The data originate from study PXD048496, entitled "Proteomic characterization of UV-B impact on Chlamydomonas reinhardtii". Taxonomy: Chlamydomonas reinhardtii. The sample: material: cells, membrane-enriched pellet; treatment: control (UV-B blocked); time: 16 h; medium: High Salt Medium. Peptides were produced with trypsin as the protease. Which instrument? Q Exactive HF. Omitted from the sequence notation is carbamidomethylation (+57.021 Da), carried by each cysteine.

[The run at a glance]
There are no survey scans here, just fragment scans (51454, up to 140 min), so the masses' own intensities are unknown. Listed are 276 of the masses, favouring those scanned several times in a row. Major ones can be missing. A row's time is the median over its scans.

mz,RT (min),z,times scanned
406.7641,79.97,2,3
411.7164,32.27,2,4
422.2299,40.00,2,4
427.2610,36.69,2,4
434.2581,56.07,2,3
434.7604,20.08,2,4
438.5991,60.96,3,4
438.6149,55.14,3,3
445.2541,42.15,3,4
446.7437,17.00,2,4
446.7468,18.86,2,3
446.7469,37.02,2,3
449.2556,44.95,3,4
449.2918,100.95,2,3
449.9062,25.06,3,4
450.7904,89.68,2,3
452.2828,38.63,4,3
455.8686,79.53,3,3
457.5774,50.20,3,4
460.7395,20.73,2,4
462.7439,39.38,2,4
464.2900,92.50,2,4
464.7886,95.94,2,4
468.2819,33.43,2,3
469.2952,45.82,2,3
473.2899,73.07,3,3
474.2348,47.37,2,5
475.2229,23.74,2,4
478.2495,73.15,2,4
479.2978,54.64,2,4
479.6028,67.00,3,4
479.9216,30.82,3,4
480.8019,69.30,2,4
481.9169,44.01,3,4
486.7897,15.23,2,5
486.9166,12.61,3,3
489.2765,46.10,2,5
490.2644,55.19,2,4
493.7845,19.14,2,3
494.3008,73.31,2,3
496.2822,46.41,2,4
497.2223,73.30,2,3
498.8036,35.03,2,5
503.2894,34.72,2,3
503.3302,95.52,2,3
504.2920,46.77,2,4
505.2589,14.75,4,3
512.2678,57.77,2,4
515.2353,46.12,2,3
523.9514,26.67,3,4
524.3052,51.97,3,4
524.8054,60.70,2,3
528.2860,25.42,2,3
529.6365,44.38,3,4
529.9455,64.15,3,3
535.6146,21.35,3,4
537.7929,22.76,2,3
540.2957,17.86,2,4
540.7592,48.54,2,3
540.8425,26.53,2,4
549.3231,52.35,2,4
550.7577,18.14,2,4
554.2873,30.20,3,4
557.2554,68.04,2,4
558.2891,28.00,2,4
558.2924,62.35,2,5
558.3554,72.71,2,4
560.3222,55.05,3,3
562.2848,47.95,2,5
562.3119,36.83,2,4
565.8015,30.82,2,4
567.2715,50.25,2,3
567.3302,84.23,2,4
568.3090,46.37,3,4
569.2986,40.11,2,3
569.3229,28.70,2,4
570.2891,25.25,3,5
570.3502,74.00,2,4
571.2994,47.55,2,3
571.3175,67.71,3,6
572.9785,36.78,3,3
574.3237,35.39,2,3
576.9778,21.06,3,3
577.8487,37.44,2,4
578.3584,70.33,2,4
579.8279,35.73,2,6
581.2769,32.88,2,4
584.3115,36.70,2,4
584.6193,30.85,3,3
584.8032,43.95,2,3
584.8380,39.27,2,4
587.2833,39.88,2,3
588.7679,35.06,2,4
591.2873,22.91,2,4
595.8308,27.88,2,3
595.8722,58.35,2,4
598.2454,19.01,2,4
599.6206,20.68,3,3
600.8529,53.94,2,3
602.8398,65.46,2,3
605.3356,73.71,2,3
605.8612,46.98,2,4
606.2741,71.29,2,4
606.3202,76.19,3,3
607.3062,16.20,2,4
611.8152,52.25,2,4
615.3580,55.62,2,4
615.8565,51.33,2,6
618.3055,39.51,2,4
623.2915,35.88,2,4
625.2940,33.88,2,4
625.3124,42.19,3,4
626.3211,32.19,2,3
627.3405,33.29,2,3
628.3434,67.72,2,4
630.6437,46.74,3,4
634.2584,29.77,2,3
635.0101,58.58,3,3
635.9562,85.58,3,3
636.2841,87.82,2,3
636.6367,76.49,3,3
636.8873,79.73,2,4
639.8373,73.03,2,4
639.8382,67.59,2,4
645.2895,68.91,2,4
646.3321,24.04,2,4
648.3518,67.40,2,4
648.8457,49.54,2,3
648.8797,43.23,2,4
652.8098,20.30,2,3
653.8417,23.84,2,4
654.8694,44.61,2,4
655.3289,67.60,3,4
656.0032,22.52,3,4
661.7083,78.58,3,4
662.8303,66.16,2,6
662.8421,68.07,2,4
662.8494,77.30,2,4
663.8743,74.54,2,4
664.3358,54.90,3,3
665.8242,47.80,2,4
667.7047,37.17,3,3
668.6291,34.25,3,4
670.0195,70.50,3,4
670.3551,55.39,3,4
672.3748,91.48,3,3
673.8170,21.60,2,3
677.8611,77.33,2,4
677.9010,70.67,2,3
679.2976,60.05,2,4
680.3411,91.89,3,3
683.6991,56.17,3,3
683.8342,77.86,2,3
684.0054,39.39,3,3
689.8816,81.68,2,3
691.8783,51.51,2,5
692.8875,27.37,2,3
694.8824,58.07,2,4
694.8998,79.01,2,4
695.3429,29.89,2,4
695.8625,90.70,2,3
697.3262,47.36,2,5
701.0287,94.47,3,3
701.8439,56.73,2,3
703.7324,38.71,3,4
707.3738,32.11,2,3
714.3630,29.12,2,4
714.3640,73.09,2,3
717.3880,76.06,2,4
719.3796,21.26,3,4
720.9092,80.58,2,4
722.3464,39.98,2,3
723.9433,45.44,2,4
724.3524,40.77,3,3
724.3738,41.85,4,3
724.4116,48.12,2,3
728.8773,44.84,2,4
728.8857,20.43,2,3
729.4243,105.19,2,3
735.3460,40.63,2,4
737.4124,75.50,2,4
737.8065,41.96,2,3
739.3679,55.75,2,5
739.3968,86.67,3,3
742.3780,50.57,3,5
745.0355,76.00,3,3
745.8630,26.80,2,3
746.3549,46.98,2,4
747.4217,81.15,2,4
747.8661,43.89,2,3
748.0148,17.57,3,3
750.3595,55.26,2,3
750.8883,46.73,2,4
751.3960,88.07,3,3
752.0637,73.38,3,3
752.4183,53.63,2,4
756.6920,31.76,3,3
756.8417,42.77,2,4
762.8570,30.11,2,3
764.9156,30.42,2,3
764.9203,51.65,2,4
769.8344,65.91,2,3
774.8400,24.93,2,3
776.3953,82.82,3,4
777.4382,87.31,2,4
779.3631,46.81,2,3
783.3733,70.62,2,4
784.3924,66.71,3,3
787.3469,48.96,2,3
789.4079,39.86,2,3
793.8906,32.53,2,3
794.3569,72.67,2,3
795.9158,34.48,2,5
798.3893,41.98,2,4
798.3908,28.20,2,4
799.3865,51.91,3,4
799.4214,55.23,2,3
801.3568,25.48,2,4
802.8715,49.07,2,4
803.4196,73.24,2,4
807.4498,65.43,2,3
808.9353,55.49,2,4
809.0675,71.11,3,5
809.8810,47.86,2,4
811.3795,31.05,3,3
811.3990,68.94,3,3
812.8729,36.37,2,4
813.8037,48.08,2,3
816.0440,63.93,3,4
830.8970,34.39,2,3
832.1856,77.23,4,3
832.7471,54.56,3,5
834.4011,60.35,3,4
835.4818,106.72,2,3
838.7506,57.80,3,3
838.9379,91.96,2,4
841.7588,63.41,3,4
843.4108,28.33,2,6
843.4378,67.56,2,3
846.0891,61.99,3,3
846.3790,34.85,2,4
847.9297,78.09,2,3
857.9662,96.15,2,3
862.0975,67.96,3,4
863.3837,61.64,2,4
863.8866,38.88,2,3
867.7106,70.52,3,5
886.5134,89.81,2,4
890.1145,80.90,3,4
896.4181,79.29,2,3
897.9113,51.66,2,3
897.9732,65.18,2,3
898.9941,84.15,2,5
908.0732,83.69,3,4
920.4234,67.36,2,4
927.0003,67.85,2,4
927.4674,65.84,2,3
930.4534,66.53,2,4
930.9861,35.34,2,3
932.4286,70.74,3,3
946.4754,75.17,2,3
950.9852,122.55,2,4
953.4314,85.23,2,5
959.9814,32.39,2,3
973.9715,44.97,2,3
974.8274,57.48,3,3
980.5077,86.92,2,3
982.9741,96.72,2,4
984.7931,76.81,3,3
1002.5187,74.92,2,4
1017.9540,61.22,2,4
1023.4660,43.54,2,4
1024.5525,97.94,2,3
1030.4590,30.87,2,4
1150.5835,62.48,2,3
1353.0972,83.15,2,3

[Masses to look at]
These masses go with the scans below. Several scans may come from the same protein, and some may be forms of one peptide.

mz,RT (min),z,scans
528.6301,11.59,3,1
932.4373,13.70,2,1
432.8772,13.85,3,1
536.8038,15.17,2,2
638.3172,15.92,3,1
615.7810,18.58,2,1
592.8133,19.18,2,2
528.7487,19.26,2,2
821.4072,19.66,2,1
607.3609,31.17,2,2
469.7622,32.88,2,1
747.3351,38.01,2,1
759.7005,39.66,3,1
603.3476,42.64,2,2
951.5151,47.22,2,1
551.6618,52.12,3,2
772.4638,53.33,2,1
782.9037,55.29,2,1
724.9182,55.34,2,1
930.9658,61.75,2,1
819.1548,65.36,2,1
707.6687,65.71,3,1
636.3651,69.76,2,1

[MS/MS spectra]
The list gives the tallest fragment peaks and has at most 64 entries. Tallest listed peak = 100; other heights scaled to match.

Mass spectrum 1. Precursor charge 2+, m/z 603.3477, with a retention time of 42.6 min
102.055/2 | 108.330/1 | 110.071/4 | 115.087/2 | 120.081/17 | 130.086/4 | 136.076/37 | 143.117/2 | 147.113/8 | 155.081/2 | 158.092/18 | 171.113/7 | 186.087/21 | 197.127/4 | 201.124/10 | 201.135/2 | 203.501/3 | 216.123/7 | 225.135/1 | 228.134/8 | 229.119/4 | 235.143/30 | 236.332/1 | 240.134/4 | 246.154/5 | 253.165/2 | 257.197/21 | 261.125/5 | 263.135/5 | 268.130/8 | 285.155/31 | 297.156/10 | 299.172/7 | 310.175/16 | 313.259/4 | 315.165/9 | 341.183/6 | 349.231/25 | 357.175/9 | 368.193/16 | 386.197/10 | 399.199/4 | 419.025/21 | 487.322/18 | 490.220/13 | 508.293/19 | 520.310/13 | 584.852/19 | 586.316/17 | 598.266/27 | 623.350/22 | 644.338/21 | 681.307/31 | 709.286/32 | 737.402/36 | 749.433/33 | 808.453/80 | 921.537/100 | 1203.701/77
Sequence: NAVLAINSIYK
P(correct): 98%
Labelled peaks:
130.086 y(1)-NH3
136.076 immonium Y
147.113 y(1)
158.092 a(2)
186.087 b(2)
268.130 b(3)-NH3
285.155 b(3)
297.156 internal-INS-H2O
299.172 internal-AIN
310.175 y(2)
315.165 internal-INS
808.453 y(7)
921.537 y(8)

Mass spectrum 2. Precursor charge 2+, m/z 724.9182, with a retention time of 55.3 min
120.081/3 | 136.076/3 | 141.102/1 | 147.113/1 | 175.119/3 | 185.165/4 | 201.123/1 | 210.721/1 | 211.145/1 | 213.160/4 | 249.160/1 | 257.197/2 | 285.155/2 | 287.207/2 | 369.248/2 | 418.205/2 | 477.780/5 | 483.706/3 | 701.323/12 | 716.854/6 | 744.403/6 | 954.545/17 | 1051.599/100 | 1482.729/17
Sequence: LVGQPPLMEPVLR
P(correct): 90%
Labelled peaks:
175.119 y(1)
185.165 a(2)
211.145 internal-PL
213.160 b(2)
285.155 internal-VGQ
477.780 y(8)^2+
744.403 y(6)
954.545 y(8)
1051.599 y(9)

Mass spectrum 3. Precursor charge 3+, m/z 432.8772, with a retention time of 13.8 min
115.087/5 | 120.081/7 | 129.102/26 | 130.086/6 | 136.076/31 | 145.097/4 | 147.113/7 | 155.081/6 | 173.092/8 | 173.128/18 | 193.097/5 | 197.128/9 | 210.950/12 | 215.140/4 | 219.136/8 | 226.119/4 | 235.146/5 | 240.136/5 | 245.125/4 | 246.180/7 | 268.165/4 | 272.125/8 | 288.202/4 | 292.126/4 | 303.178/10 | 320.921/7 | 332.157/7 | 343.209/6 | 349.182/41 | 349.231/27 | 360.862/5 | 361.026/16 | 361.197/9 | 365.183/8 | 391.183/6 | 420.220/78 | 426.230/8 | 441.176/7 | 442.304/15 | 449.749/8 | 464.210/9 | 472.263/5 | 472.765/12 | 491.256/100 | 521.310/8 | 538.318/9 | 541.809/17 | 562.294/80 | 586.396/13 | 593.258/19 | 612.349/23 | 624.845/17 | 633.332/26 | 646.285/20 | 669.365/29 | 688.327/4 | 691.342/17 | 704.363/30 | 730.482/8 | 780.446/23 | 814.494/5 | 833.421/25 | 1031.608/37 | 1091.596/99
Sequence: ATGYAEAAAAASSR
P(correct): 99%
Labelled peaks:
136.076 immonium Y
145.097 a(2)
155.081 b(2)-H2O
173.092 b(2)
245.125 y(2)-NH3
272.125 internal-AEA
292.126 internal-GYA
332.157 y(3)-NH3
349.182 y(3)
420.220 y(4)
464.210 b(5)
491.256 y(5)
562.294 y(6)
593.258 b(6)
633.332 y(7)
646.285 b(7)-H2O
704.363 y(8)
833.421 y(9)

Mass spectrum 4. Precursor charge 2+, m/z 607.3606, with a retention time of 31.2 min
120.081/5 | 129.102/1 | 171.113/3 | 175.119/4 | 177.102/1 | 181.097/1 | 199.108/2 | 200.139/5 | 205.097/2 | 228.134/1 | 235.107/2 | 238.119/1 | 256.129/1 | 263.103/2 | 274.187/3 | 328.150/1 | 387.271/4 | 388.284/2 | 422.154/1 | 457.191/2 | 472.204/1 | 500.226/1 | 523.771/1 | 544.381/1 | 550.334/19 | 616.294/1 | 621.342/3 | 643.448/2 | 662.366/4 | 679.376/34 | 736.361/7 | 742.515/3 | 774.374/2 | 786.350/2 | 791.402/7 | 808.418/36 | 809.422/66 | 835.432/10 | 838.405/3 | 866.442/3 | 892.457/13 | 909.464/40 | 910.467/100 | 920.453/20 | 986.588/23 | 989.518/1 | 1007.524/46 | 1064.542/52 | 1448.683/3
Sequence: NIDEVVGVLKK
P(correct): 99%
Labelled peaks:
129.102 y(1)-H2O
200.139 a(2)
228.134 b(2)
388.284 y(3)
472.204 b(4)
544.381 y(5)
550.334 y(10)^2+
643.448 y(6)
742.515 y(7)
808.418 b(8)-H2O
986.588 y(9)

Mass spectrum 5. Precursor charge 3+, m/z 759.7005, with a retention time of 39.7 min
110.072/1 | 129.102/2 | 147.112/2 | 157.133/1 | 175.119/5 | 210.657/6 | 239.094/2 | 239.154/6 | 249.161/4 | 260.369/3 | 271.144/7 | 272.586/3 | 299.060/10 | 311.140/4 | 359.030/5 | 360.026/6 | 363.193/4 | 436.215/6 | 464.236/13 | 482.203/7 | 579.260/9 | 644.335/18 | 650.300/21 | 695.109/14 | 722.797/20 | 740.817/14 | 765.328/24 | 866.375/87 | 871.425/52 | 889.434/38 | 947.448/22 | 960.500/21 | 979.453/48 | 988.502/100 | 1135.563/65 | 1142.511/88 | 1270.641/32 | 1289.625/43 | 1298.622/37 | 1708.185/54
Sequence: RATISDGSTVFYITDADTSEK
P(correct): 99%
Labelled peaks:
129.102 y(1)-H2O
147.112 y(1)
311.140 internal-FY
363.193 y(3)
436.215 b(9)-H2O^2+
464.236 y(4)
579.260 y(5)
644.335 b(6)
650.300 y(6)
765.328 y(7)
866.375 y(8)
871.425 b(9)-H2O
889.434 b(9)
979.453 y(9)
988.502 b(10)
1135.563 b(11)
1142.511 y(10)
1270.641 a(12)
1298.622 b(12)

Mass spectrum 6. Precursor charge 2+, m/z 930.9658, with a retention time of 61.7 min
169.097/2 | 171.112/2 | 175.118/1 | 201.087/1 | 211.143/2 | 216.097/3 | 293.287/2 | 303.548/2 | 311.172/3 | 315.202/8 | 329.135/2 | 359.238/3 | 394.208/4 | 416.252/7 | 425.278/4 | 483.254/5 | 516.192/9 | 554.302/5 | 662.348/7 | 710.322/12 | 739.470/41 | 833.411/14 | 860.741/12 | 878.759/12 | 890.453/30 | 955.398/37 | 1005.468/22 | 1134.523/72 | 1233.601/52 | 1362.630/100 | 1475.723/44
Sequence: GLSQLEVEDEVTSDLAR
P(correct): 99%
Labelled peaks:
171.112 b(2)
175.118 y(1)
216.097 internal-SQ
359.238 y(3)
662.348 y(6)
890.453 y(8)
1005.468 y(9)
1134.523 y(10)
1233.601 y(11)
1362.630 y(12)
1475.723 y(13)
Likely co-fragmented peptide: AGEEEPAEAAPAAATAAVGAGSAVPLITPAK, charge 3, m/z 930.15; its peaks: y(3) 315.202, y(4) 416.252, b(5) 516.192, y(7) 739.470, b(10) 955.398

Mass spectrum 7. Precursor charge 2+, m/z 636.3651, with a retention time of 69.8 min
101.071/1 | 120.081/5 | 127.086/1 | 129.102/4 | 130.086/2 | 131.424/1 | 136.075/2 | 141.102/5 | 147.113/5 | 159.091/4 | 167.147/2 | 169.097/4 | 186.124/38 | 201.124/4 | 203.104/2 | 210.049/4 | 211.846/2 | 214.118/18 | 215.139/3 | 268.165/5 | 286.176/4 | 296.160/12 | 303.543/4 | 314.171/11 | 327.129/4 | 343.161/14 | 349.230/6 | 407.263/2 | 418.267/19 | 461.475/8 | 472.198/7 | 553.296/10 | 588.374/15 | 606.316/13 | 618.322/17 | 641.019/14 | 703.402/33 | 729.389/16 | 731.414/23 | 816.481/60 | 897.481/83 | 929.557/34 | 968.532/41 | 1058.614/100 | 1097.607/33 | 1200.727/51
Sequence: NVELLDAVSALK
P(correct): 99%
Labelled peaks:
129.102 y(1)-H2O
130.086 y(1)-NH3
147.113 y(1)
186.124 a(2)
214.118 b(2)
286.176 y(6)-NH3^2+
343.161 b(3)
418.267 y(4)
588.374 y(6)
703.402 y(7)
816.481 y(8)
929.557 y(9)
1058.614 y(10)

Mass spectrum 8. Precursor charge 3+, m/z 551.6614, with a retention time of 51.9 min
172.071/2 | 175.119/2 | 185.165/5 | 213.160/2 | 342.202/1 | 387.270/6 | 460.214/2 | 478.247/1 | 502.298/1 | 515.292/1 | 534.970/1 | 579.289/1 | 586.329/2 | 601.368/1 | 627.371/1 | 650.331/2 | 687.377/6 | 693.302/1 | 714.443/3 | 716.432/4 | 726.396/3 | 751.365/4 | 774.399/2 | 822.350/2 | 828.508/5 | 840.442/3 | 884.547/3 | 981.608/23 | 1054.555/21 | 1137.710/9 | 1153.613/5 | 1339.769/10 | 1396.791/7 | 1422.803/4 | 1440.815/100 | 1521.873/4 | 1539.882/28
Sequence: IVTSDRPGLLVDIVR
P(correct): 99%
Labelled peaks:
175.119 y(1)
185.165 a(2)
213.160 b(2)
387.270 y(3)
460.214 internal-TSDR
502.298 y(4)
601.368 y(5)
884.547 y(8)
981.608 y(9)
1137.710 y(10)
1339.769 y(12)
1422.803 y(13)-H2O
1440.815 y(13)
1521.873 y(14)-H2O
1539.882 y(14)

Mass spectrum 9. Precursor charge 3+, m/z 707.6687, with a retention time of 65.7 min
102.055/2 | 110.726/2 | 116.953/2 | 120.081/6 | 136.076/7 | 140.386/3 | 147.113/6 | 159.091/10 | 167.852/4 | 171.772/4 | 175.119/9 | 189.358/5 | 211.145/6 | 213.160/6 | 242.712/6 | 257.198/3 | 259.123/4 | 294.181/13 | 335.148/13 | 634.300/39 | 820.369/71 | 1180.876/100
Sequence: VLAGQDTWSNEVWLADCR isolated at M+1
P(correct): 90%
Labelled peaks:
102.055 immonium E
159.091 immonium W
175.119 y(1)
213.160 b(2)
335.148 y(2)
634.300 y(5)
820.369 y(6)

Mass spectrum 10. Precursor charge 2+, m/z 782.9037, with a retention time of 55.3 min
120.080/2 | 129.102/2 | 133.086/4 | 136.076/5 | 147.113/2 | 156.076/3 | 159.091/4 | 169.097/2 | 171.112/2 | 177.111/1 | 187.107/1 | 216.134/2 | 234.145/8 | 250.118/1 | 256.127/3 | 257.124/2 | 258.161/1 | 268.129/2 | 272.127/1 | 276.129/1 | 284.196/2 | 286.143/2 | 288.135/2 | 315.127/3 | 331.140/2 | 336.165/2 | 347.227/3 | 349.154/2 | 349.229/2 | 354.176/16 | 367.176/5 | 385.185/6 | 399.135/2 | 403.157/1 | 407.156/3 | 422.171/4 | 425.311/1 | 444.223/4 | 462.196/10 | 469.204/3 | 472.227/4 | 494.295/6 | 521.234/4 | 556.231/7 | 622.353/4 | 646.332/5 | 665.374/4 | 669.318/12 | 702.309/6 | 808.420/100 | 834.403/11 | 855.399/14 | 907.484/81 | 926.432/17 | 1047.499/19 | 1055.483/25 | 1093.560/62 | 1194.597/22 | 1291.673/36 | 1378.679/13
Sequence: VSSPTWVGEQFISK
P(correct): 99%
Labelled peaks:
120.080 immonium F
129.102 y(1)-H2O
147.113 y(1)
159.091 immonium W
169.097 b(2)-H2O
187.107 b(2)
216.134 y(2)-H2O
234.145 y(2)
256.127 b(3)-H2O
288.135 internal-TW
315.127 internal-GEQ
347.227 y(3)
367.176 internal-PTW-H2O
385.185 internal-PTW
444.223 internal-TWVG
462.196 internal-GEQF
494.295 y(4)
622.353 y(5)
646.332 y(11)^2+
808.420 y(7)
907.484 y(8)
1093.560 y(9)
1194.597 y(10)
1291.673 y(11)
1378.679 y(12)

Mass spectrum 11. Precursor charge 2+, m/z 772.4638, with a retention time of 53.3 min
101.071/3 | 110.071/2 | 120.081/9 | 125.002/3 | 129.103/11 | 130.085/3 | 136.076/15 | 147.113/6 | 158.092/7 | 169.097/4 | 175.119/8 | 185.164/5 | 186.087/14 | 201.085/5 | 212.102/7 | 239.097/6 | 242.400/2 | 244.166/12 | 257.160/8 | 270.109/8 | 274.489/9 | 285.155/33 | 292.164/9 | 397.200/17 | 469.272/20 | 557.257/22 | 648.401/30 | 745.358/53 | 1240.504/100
Against scan 1, this peptide measures about 338.23 Da heavier. Shared peaks include that scan's b(2), b(3) and y(1). Shifted by that mass: that scan's y(2) to 648.401 (y(5) here).
Sequence: NAVLAINSIYKLPK
P(correct): 90%
Labelled peaks:
129.103 y(1)-H2O
130.085 y(1)-NH3
136.076 immonium Y
147.113 y(1)
158.092 a(2)
186.087 b(2)
244.166 y(2)
257.160 a(3)
285.155 b(3)
469.272 b(5)
648.401 y(5)

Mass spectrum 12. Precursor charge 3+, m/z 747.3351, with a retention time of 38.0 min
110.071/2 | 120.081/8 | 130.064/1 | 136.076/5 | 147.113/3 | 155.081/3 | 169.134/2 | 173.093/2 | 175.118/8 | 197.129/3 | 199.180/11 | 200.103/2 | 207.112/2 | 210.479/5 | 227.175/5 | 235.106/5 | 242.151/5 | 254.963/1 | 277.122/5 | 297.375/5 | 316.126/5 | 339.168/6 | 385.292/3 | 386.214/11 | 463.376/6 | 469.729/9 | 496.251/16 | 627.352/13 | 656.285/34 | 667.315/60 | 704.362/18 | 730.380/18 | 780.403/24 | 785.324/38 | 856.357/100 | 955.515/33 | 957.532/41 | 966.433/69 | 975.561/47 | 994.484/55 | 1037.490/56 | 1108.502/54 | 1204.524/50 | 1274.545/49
Sequence: ILDSDEHGVAAFEAECSAYR
P(correct): 90%
Labelled peaks:
110.071 immonium H
120.081 immonium F
136.076 immonium Y
175.118 y(1)
199.180 a(2)
227.175 b(2)
242.151 internal-VAA
496.251 y(4)
656.285 y(5)
785.324 y(6)
856.357 y(7)
1037.490 b(10)
1274.545 y(11)

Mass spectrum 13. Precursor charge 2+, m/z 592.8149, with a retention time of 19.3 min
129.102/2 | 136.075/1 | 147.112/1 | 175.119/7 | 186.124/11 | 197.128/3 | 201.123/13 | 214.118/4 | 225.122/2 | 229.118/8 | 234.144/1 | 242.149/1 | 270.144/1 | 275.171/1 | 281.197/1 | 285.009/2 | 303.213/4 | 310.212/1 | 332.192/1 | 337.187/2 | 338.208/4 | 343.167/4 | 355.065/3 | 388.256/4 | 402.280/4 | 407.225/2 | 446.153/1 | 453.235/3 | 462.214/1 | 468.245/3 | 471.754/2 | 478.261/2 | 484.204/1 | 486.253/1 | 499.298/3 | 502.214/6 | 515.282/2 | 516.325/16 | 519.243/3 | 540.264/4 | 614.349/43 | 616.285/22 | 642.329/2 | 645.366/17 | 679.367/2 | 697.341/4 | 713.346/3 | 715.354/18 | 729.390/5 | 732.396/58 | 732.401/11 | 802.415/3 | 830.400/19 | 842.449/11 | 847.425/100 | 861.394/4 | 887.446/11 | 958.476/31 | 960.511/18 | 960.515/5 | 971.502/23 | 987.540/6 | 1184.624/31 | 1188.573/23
Sequence: [Gln->pyro-Glu]-QLLDSENVKR
P(correct): 99%
Labelled peaks:
175.119 y(1)
197.128 a(2)
225.122 b(2)
303.213 y(2)
310.212 a(3)
338.208 b(3)
402.280 y(3)
446.153 internal-DSEN
453.235 b(4)
471.754 y(8)-H2O^2+
499.298 y(4)-NH3
516.325 y(4)
540.264 b(5)
645.366 y(5)
732.401 y(6)
830.400 y(7)-NH3
847.425 y(7)
960.511 y(8)
1184.624 prec

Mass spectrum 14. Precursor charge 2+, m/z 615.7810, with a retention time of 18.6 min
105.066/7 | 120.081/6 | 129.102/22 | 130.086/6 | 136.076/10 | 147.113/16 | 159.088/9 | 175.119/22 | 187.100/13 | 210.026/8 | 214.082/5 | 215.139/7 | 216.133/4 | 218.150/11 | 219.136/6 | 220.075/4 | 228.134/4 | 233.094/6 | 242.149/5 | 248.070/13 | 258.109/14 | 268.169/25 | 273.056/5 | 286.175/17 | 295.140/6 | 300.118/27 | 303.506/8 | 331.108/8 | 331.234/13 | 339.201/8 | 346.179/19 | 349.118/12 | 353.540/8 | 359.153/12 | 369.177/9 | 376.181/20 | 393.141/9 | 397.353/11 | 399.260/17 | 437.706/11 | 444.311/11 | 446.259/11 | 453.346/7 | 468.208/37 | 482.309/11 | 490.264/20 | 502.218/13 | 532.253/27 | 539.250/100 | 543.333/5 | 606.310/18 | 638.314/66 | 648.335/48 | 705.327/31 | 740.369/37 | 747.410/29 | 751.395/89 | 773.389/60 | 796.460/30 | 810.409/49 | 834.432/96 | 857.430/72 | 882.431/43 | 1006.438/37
Sequence: SCTMLVYNDK
P(correct): 99%
Labelled peaks:
129.102 y(1)-H2O
130.086 y(1)-NH3
136.076 immonium Y
147.113 y(1)
220.075 a(2)
248.070 b(2)
331.108 b(3)-H2O
346.179 internal-TML
349.118 b(3)
359.153 y(3)-NH3
376.181 y(3)
393.141 internal-YND
490.264 internal-LVYN
539.250 y(4)
638.314 y(5)
751.395 y(6)
882.431 y(7)

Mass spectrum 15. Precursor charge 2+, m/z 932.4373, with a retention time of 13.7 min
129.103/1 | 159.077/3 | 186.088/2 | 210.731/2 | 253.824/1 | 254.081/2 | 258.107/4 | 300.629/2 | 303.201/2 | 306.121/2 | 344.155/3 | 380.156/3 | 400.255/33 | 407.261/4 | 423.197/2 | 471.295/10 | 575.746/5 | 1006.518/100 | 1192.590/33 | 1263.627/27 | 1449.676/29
Sequence: SAGQAGEAGEPSTSYAPVGK
P(correct): 90%
Labelled peaks:
129.103 y(1)-H2O
159.077 b(2)
186.088 internal-GQ
258.107 internal-AGE
303.201 y(3)
344.155 b(4)
400.255 y(4)
471.295 y(5)
1006.518 y(10)
1192.590 y(12)
1263.627 y(13)
1449.676 y(15)

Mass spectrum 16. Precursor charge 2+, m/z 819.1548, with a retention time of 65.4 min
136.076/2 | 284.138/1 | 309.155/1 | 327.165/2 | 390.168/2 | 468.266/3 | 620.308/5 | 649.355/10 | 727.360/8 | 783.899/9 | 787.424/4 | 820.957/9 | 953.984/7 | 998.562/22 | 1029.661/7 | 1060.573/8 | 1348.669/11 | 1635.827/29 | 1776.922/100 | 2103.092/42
Sequence: no peptide assigned

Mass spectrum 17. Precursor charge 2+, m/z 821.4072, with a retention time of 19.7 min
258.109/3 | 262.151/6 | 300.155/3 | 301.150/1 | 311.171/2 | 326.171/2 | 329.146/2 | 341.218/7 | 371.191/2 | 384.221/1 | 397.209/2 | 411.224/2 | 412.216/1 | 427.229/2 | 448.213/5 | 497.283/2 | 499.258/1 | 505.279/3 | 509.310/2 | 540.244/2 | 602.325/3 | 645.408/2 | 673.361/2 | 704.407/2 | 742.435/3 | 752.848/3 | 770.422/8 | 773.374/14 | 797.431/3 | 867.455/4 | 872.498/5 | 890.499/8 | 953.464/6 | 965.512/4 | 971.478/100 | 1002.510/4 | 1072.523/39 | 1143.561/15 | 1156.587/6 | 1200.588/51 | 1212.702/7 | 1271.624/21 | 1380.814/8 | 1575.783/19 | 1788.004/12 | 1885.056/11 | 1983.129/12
Sequence: LGEAAGATPTPLDADSR
P(correct): 99%
Labelled peaks:
258.109 internal-GEA
262.151 y(2)
300.155 b(3)
301.150 internal-AGAT
326.171 internal-PLD
329.146 internal-GEAA
371.191 b(4)
397.209 internal-TPTP
448.213 y(4)
499.258 b(6)
773.374 y(7)
953.464 y(9)-H2O
971.478 y(9)
1072.523 y(10)
1143.561 y(11)
1200.588 y(12)
1271.624 y(13)

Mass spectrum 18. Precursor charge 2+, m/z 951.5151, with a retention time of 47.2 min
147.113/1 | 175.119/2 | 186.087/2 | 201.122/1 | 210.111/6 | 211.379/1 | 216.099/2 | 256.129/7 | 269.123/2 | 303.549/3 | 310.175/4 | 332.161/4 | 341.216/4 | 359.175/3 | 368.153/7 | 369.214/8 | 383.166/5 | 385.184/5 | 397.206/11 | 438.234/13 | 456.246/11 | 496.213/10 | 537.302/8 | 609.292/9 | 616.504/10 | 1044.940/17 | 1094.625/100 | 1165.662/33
Sequence: [Gln->pyro-Glu]-QQQQLQAPSVGPAAAAVVR
P(correct): 90%
Labelled peaks:
175.119 y(1)
256.129 internal-APS
341.216 internal-AAVV
368.153 b(3)
385.184 internal-QQQ
438.234 internal-PSVGP
496.213 b(4)
609.292 b(5)
1094.625 y(12)
1165.662 y(13)

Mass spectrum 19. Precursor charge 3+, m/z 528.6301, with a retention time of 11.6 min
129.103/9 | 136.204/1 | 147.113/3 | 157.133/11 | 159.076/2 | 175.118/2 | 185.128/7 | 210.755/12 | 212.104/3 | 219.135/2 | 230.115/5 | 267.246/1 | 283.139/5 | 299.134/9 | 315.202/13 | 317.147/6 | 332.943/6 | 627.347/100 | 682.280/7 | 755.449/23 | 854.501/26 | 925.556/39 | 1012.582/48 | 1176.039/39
Sequence: LASSAAASAVKPNTPAK
P(correct): 99%
Labelled peaks:
129.103 y(1)-H2O
147.113 y(1)
157.133 a(2)
159.076 internal-AS
185.128 b(2)
212.104 internal-PN
230.115 internal-SAA
315.202 y(3)
317.147 internal-ASSA
627.347 y(6)
755.449 y(7)
854.501 y(8)
925.556 y(9)
1012.582 y(10)

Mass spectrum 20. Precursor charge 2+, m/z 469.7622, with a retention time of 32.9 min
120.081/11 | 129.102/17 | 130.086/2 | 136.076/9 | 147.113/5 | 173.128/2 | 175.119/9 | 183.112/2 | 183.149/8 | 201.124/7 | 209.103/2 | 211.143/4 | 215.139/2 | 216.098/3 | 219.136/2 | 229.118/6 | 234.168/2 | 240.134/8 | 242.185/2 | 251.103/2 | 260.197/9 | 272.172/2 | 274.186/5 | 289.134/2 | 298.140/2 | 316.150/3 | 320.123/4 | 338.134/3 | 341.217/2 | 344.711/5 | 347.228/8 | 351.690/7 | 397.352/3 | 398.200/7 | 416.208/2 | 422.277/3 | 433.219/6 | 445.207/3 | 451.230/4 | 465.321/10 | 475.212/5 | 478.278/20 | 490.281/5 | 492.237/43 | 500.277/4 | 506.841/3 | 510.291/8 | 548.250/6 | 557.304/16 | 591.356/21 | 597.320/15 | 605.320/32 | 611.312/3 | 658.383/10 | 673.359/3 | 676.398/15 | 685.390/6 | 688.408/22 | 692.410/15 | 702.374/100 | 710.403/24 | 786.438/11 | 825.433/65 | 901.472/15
Sequence: IDLSYSLK
P(correct): 99%
Labelled peaks:
129.102 y(1)-H2O
130.086 y(1)-NH3
136.076 immonium Y
147.113 y(1)
201.124 a(2)
229.118 b(2)
242.185 y(2)-H2O
260.197 y(2)
298.140 internal-DLS-H2O
316.150 internal-DLS
320.123 internal-SYS-H2O
338.134 internal-SYS
347.228 y(3)
510.291 y(4)
597.320 y(5)
710.403 y(6)
825.433 y(7)

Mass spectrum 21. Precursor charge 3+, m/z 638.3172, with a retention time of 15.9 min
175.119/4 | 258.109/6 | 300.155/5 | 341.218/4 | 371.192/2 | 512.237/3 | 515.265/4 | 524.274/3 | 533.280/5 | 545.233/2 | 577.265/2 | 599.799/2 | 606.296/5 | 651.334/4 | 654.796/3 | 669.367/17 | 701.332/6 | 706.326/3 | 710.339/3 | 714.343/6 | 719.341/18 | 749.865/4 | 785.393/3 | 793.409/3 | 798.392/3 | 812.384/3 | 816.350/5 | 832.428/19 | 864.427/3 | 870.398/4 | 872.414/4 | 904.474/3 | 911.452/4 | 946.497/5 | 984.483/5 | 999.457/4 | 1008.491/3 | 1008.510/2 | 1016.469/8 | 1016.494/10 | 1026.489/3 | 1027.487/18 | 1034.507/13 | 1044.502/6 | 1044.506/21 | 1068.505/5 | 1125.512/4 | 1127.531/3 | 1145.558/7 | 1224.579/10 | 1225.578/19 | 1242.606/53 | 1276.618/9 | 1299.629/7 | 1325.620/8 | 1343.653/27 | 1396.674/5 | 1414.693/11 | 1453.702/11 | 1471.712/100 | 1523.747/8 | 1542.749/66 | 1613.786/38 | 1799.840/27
Relative to scan 17, the neutral mass is about 271.13 Da heavier. The peaks in common include scan 17's b(3) and b(4). Moved by the same mass: scan 17's y(2) to 533.280 (y(4) here), y(4) to 719.341 (y(6) here), y(7) to 1044.506 (y(9) here), y(9) to 1242.606 (y(11) here), y(10) to 1343.653 (y(12) here).
Sequence: LGEAAGATPTPLDADSRDR
P(correct): 99%
Labelled peaks:
175.119 y(1)
258.109 internal-GEA
300.155 b(3)
371.192 b(4)
512.237 internal-PLDAD
515.265 y(4)-H2O
524.274 internal-PTPLD
533.280 y(4)
701.332 y(6)-H2O
719.341 y(6)
798.392 y(16)-H2O^2+
1026.489 y(9)-H2O
1027.487 y(9)-NH3
1044.506 y(9)
1145.558 y(10)
1225.578 y(11)-NH3
1242.606 y(11)
1343.653 y(12)
1396.674 y(13)-H2O
1414.693 y(13)
1453.702 y(14)-H2O
1471.712 y(14)
1542.749 y(15)
1613.786 y(16)
1799.840 y(18)

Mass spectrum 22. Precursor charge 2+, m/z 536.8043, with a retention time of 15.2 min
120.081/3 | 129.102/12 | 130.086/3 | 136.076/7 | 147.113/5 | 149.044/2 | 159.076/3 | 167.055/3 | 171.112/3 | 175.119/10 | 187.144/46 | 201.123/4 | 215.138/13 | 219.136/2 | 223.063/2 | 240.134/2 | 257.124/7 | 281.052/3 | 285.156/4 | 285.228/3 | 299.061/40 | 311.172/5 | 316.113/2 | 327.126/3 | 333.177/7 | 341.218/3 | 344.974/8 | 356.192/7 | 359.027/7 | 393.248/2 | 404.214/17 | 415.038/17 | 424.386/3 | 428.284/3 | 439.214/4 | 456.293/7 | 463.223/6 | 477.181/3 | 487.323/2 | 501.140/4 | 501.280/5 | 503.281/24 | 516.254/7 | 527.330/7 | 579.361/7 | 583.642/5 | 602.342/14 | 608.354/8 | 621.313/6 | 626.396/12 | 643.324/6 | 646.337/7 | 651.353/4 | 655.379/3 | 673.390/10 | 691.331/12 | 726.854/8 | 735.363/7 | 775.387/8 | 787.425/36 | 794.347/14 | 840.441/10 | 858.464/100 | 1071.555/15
Sequence: TIANAVVAADK
P(correct): 99%
Labelled peaks:
129.102 y(1)-H2O
130.086 y(1)-NH3
147.113 y(1)
171.112 internal-AV
187.144 a(2)
215.138 b(2)
257.124 internal-ANA
285.156 internal-NAV
333.177 y(3)
341.218 internal-AVVA
356.192 internal-ANAV
404.214 y(4)
503.281 y(5)
602.342 y(6)
655.379 y(7)-H2O
673.390 y(7)
787.425 y(8)
840.441 y(9)-H2O
858.464 y(9)

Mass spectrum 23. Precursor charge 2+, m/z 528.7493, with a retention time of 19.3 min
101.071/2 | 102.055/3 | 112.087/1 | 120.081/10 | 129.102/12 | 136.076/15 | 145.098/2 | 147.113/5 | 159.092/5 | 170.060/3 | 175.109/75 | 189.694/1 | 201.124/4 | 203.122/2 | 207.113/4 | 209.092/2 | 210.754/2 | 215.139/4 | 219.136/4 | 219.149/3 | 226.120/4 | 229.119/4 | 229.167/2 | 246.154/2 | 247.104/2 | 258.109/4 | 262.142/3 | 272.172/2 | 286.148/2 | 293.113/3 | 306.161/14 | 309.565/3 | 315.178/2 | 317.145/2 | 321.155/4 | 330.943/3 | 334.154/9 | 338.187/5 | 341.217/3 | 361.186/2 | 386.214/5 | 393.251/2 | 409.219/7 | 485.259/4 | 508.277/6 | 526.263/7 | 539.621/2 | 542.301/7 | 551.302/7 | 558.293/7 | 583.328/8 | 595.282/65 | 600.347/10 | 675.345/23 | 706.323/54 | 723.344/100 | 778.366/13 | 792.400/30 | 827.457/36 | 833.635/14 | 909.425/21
Sequence: FWQGEAYR
P(correct): 98%
Labelled peaks:
101.071 immonium Q
102.055 immonium E
112.087 immonium R-NH3
120.081 immonium F
136.076 immonium Y
159.092 immonium W
258.109 internal-GEA
306.161 a(2)
321.155 y(2)-NH3
334.154 b(2)
338.187 y(2)
409.219 y(3)
595.282 y(5)
706.323 y(6)-NH3
723.344 y(6)
909.425 y(7)

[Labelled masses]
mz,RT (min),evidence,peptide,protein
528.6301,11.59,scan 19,LASSAAASAVKPNTPAK,NTF2 domain-containing protein (A0A2K3E1D1)
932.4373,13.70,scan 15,SAGQAGEAGEPSTSYAPVGK,Uncharacterized protein (A0A2K3CST8)
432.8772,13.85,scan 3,ATGYAEAAAAASSR,Coatomer subunit beta (A0A2K3DTG4)
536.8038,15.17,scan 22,TIANAVVAADK,NTF2 domain-containing protein (A0A2K3E1D1)
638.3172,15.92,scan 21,LGEAAGATPTPLDADSRDR,Coatomer subunit beta (A0A2K3DTG4)
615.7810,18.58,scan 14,SCTMLVYNDK,Coatomer subunit beta (A0A2K3DTG4)
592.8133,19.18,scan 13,[Gln->pyro-Glu]-QLLDSENVKR,Chalcone-flavonone isomerase family protein (A0A2K3D3T8)
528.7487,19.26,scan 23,FWQGEAYR,Chalcone-flavonone isomerase family protein (A0A2K3D3T8)
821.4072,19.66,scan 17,LGEAAGATPTPLDADSR,Coatomer subunit beta (A0A2K3DTG4)
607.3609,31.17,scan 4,NIDEVVGVLKK,Coatomer subunit beta (A0A2K3DTG4)
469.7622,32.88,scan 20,IDLSYSLK,ycf4
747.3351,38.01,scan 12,ILDSDEHGVAAFEAECSAYR,Protein kinase domain-containing protein (A0A2K3E5X3)
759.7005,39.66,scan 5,RATISDGSTVFYITDADTSEK,Uncharacterized protein (A8JCS8)
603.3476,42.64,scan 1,NAVLAINSIYK,Coatomer subunit beta (A0A2K3DTG4)
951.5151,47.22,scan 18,[Gln->pyro-Glu]-QQQQLQAPSVGPAAAAVVR,a variant or close relative of Protein kinase domain-containing protein (A0A2K3E5X3)
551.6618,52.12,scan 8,IVTSDRPGLLVDIVR,Uncharacterized protein (A8JCS8)
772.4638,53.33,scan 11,NAVLAINSIYKLPK,Coatomer subunit beta (A0A2K3DTG4)
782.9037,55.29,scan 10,VSSPTWVGEQFISK,NTF2 domain-containing protein (A0A2K3E1D1)
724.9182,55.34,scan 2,LVGQPPLMEPVLR,Uncharacterized protein (A0A2K3CST8)
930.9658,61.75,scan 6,GLSQLEVEDEVTSDLAR,Coatomer subunit beta (A0A2K3DTG4)
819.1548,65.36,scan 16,unknown,-
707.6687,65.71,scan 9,VLAGQDTWSNEVWLADCR isolated at M+1,Coatomer subunit beta (A0A2K3DTG4)
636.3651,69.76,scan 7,NVELLDAVSALK,Uncharacterized protein (A8JCS8)

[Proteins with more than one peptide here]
- Scans 1, 3, 4, 6, 9, 11, 14, 17 and 21: 9 peptides of Coatomer subunit beta (CHLRE_04g217921v5, A0A2K3DTG4). These scans cover residues 8-17, 152-165, 350-360, 605-623, 630-647 and 690-720 of its 966 residues.
- Scans 2 and 15: 2 peptides of Uncharacterized protein (CHLRE_16g649350v5, A0A2K3CST8). These scans cover residues 98-117 and 304-316 of its 381 residues.
- Scans 5, 7 and 8: 3 peptides of Uncharacterized protein (CHLRE_01g061077v5, A8JCS8). These scans cover residues 90-101, 109-129 and 198-212 of its 273 residues.
- Scans 10, 19 and 22: 3 peptides of NTF2 domain-containing protein (CHLRE_02g092400v5, A0A2K3E1D1). These scans cover residues 4-17, 69-79 and 278-294 of its 537 residues.
- Scans 12 and 18: 2 peptides of Protein kinase domain-containing protein (CHLRE_01g017750v5, A0A2K3E5X3) or of its close relatives.
- Scans 13 and 23: 2 peptides of Chalcone-flavonone isomerase family protein (CHLRE_12g517100v5, A0A2K3D3T8). These scans cover residues 60-67 and 247-256 of its 261 residues.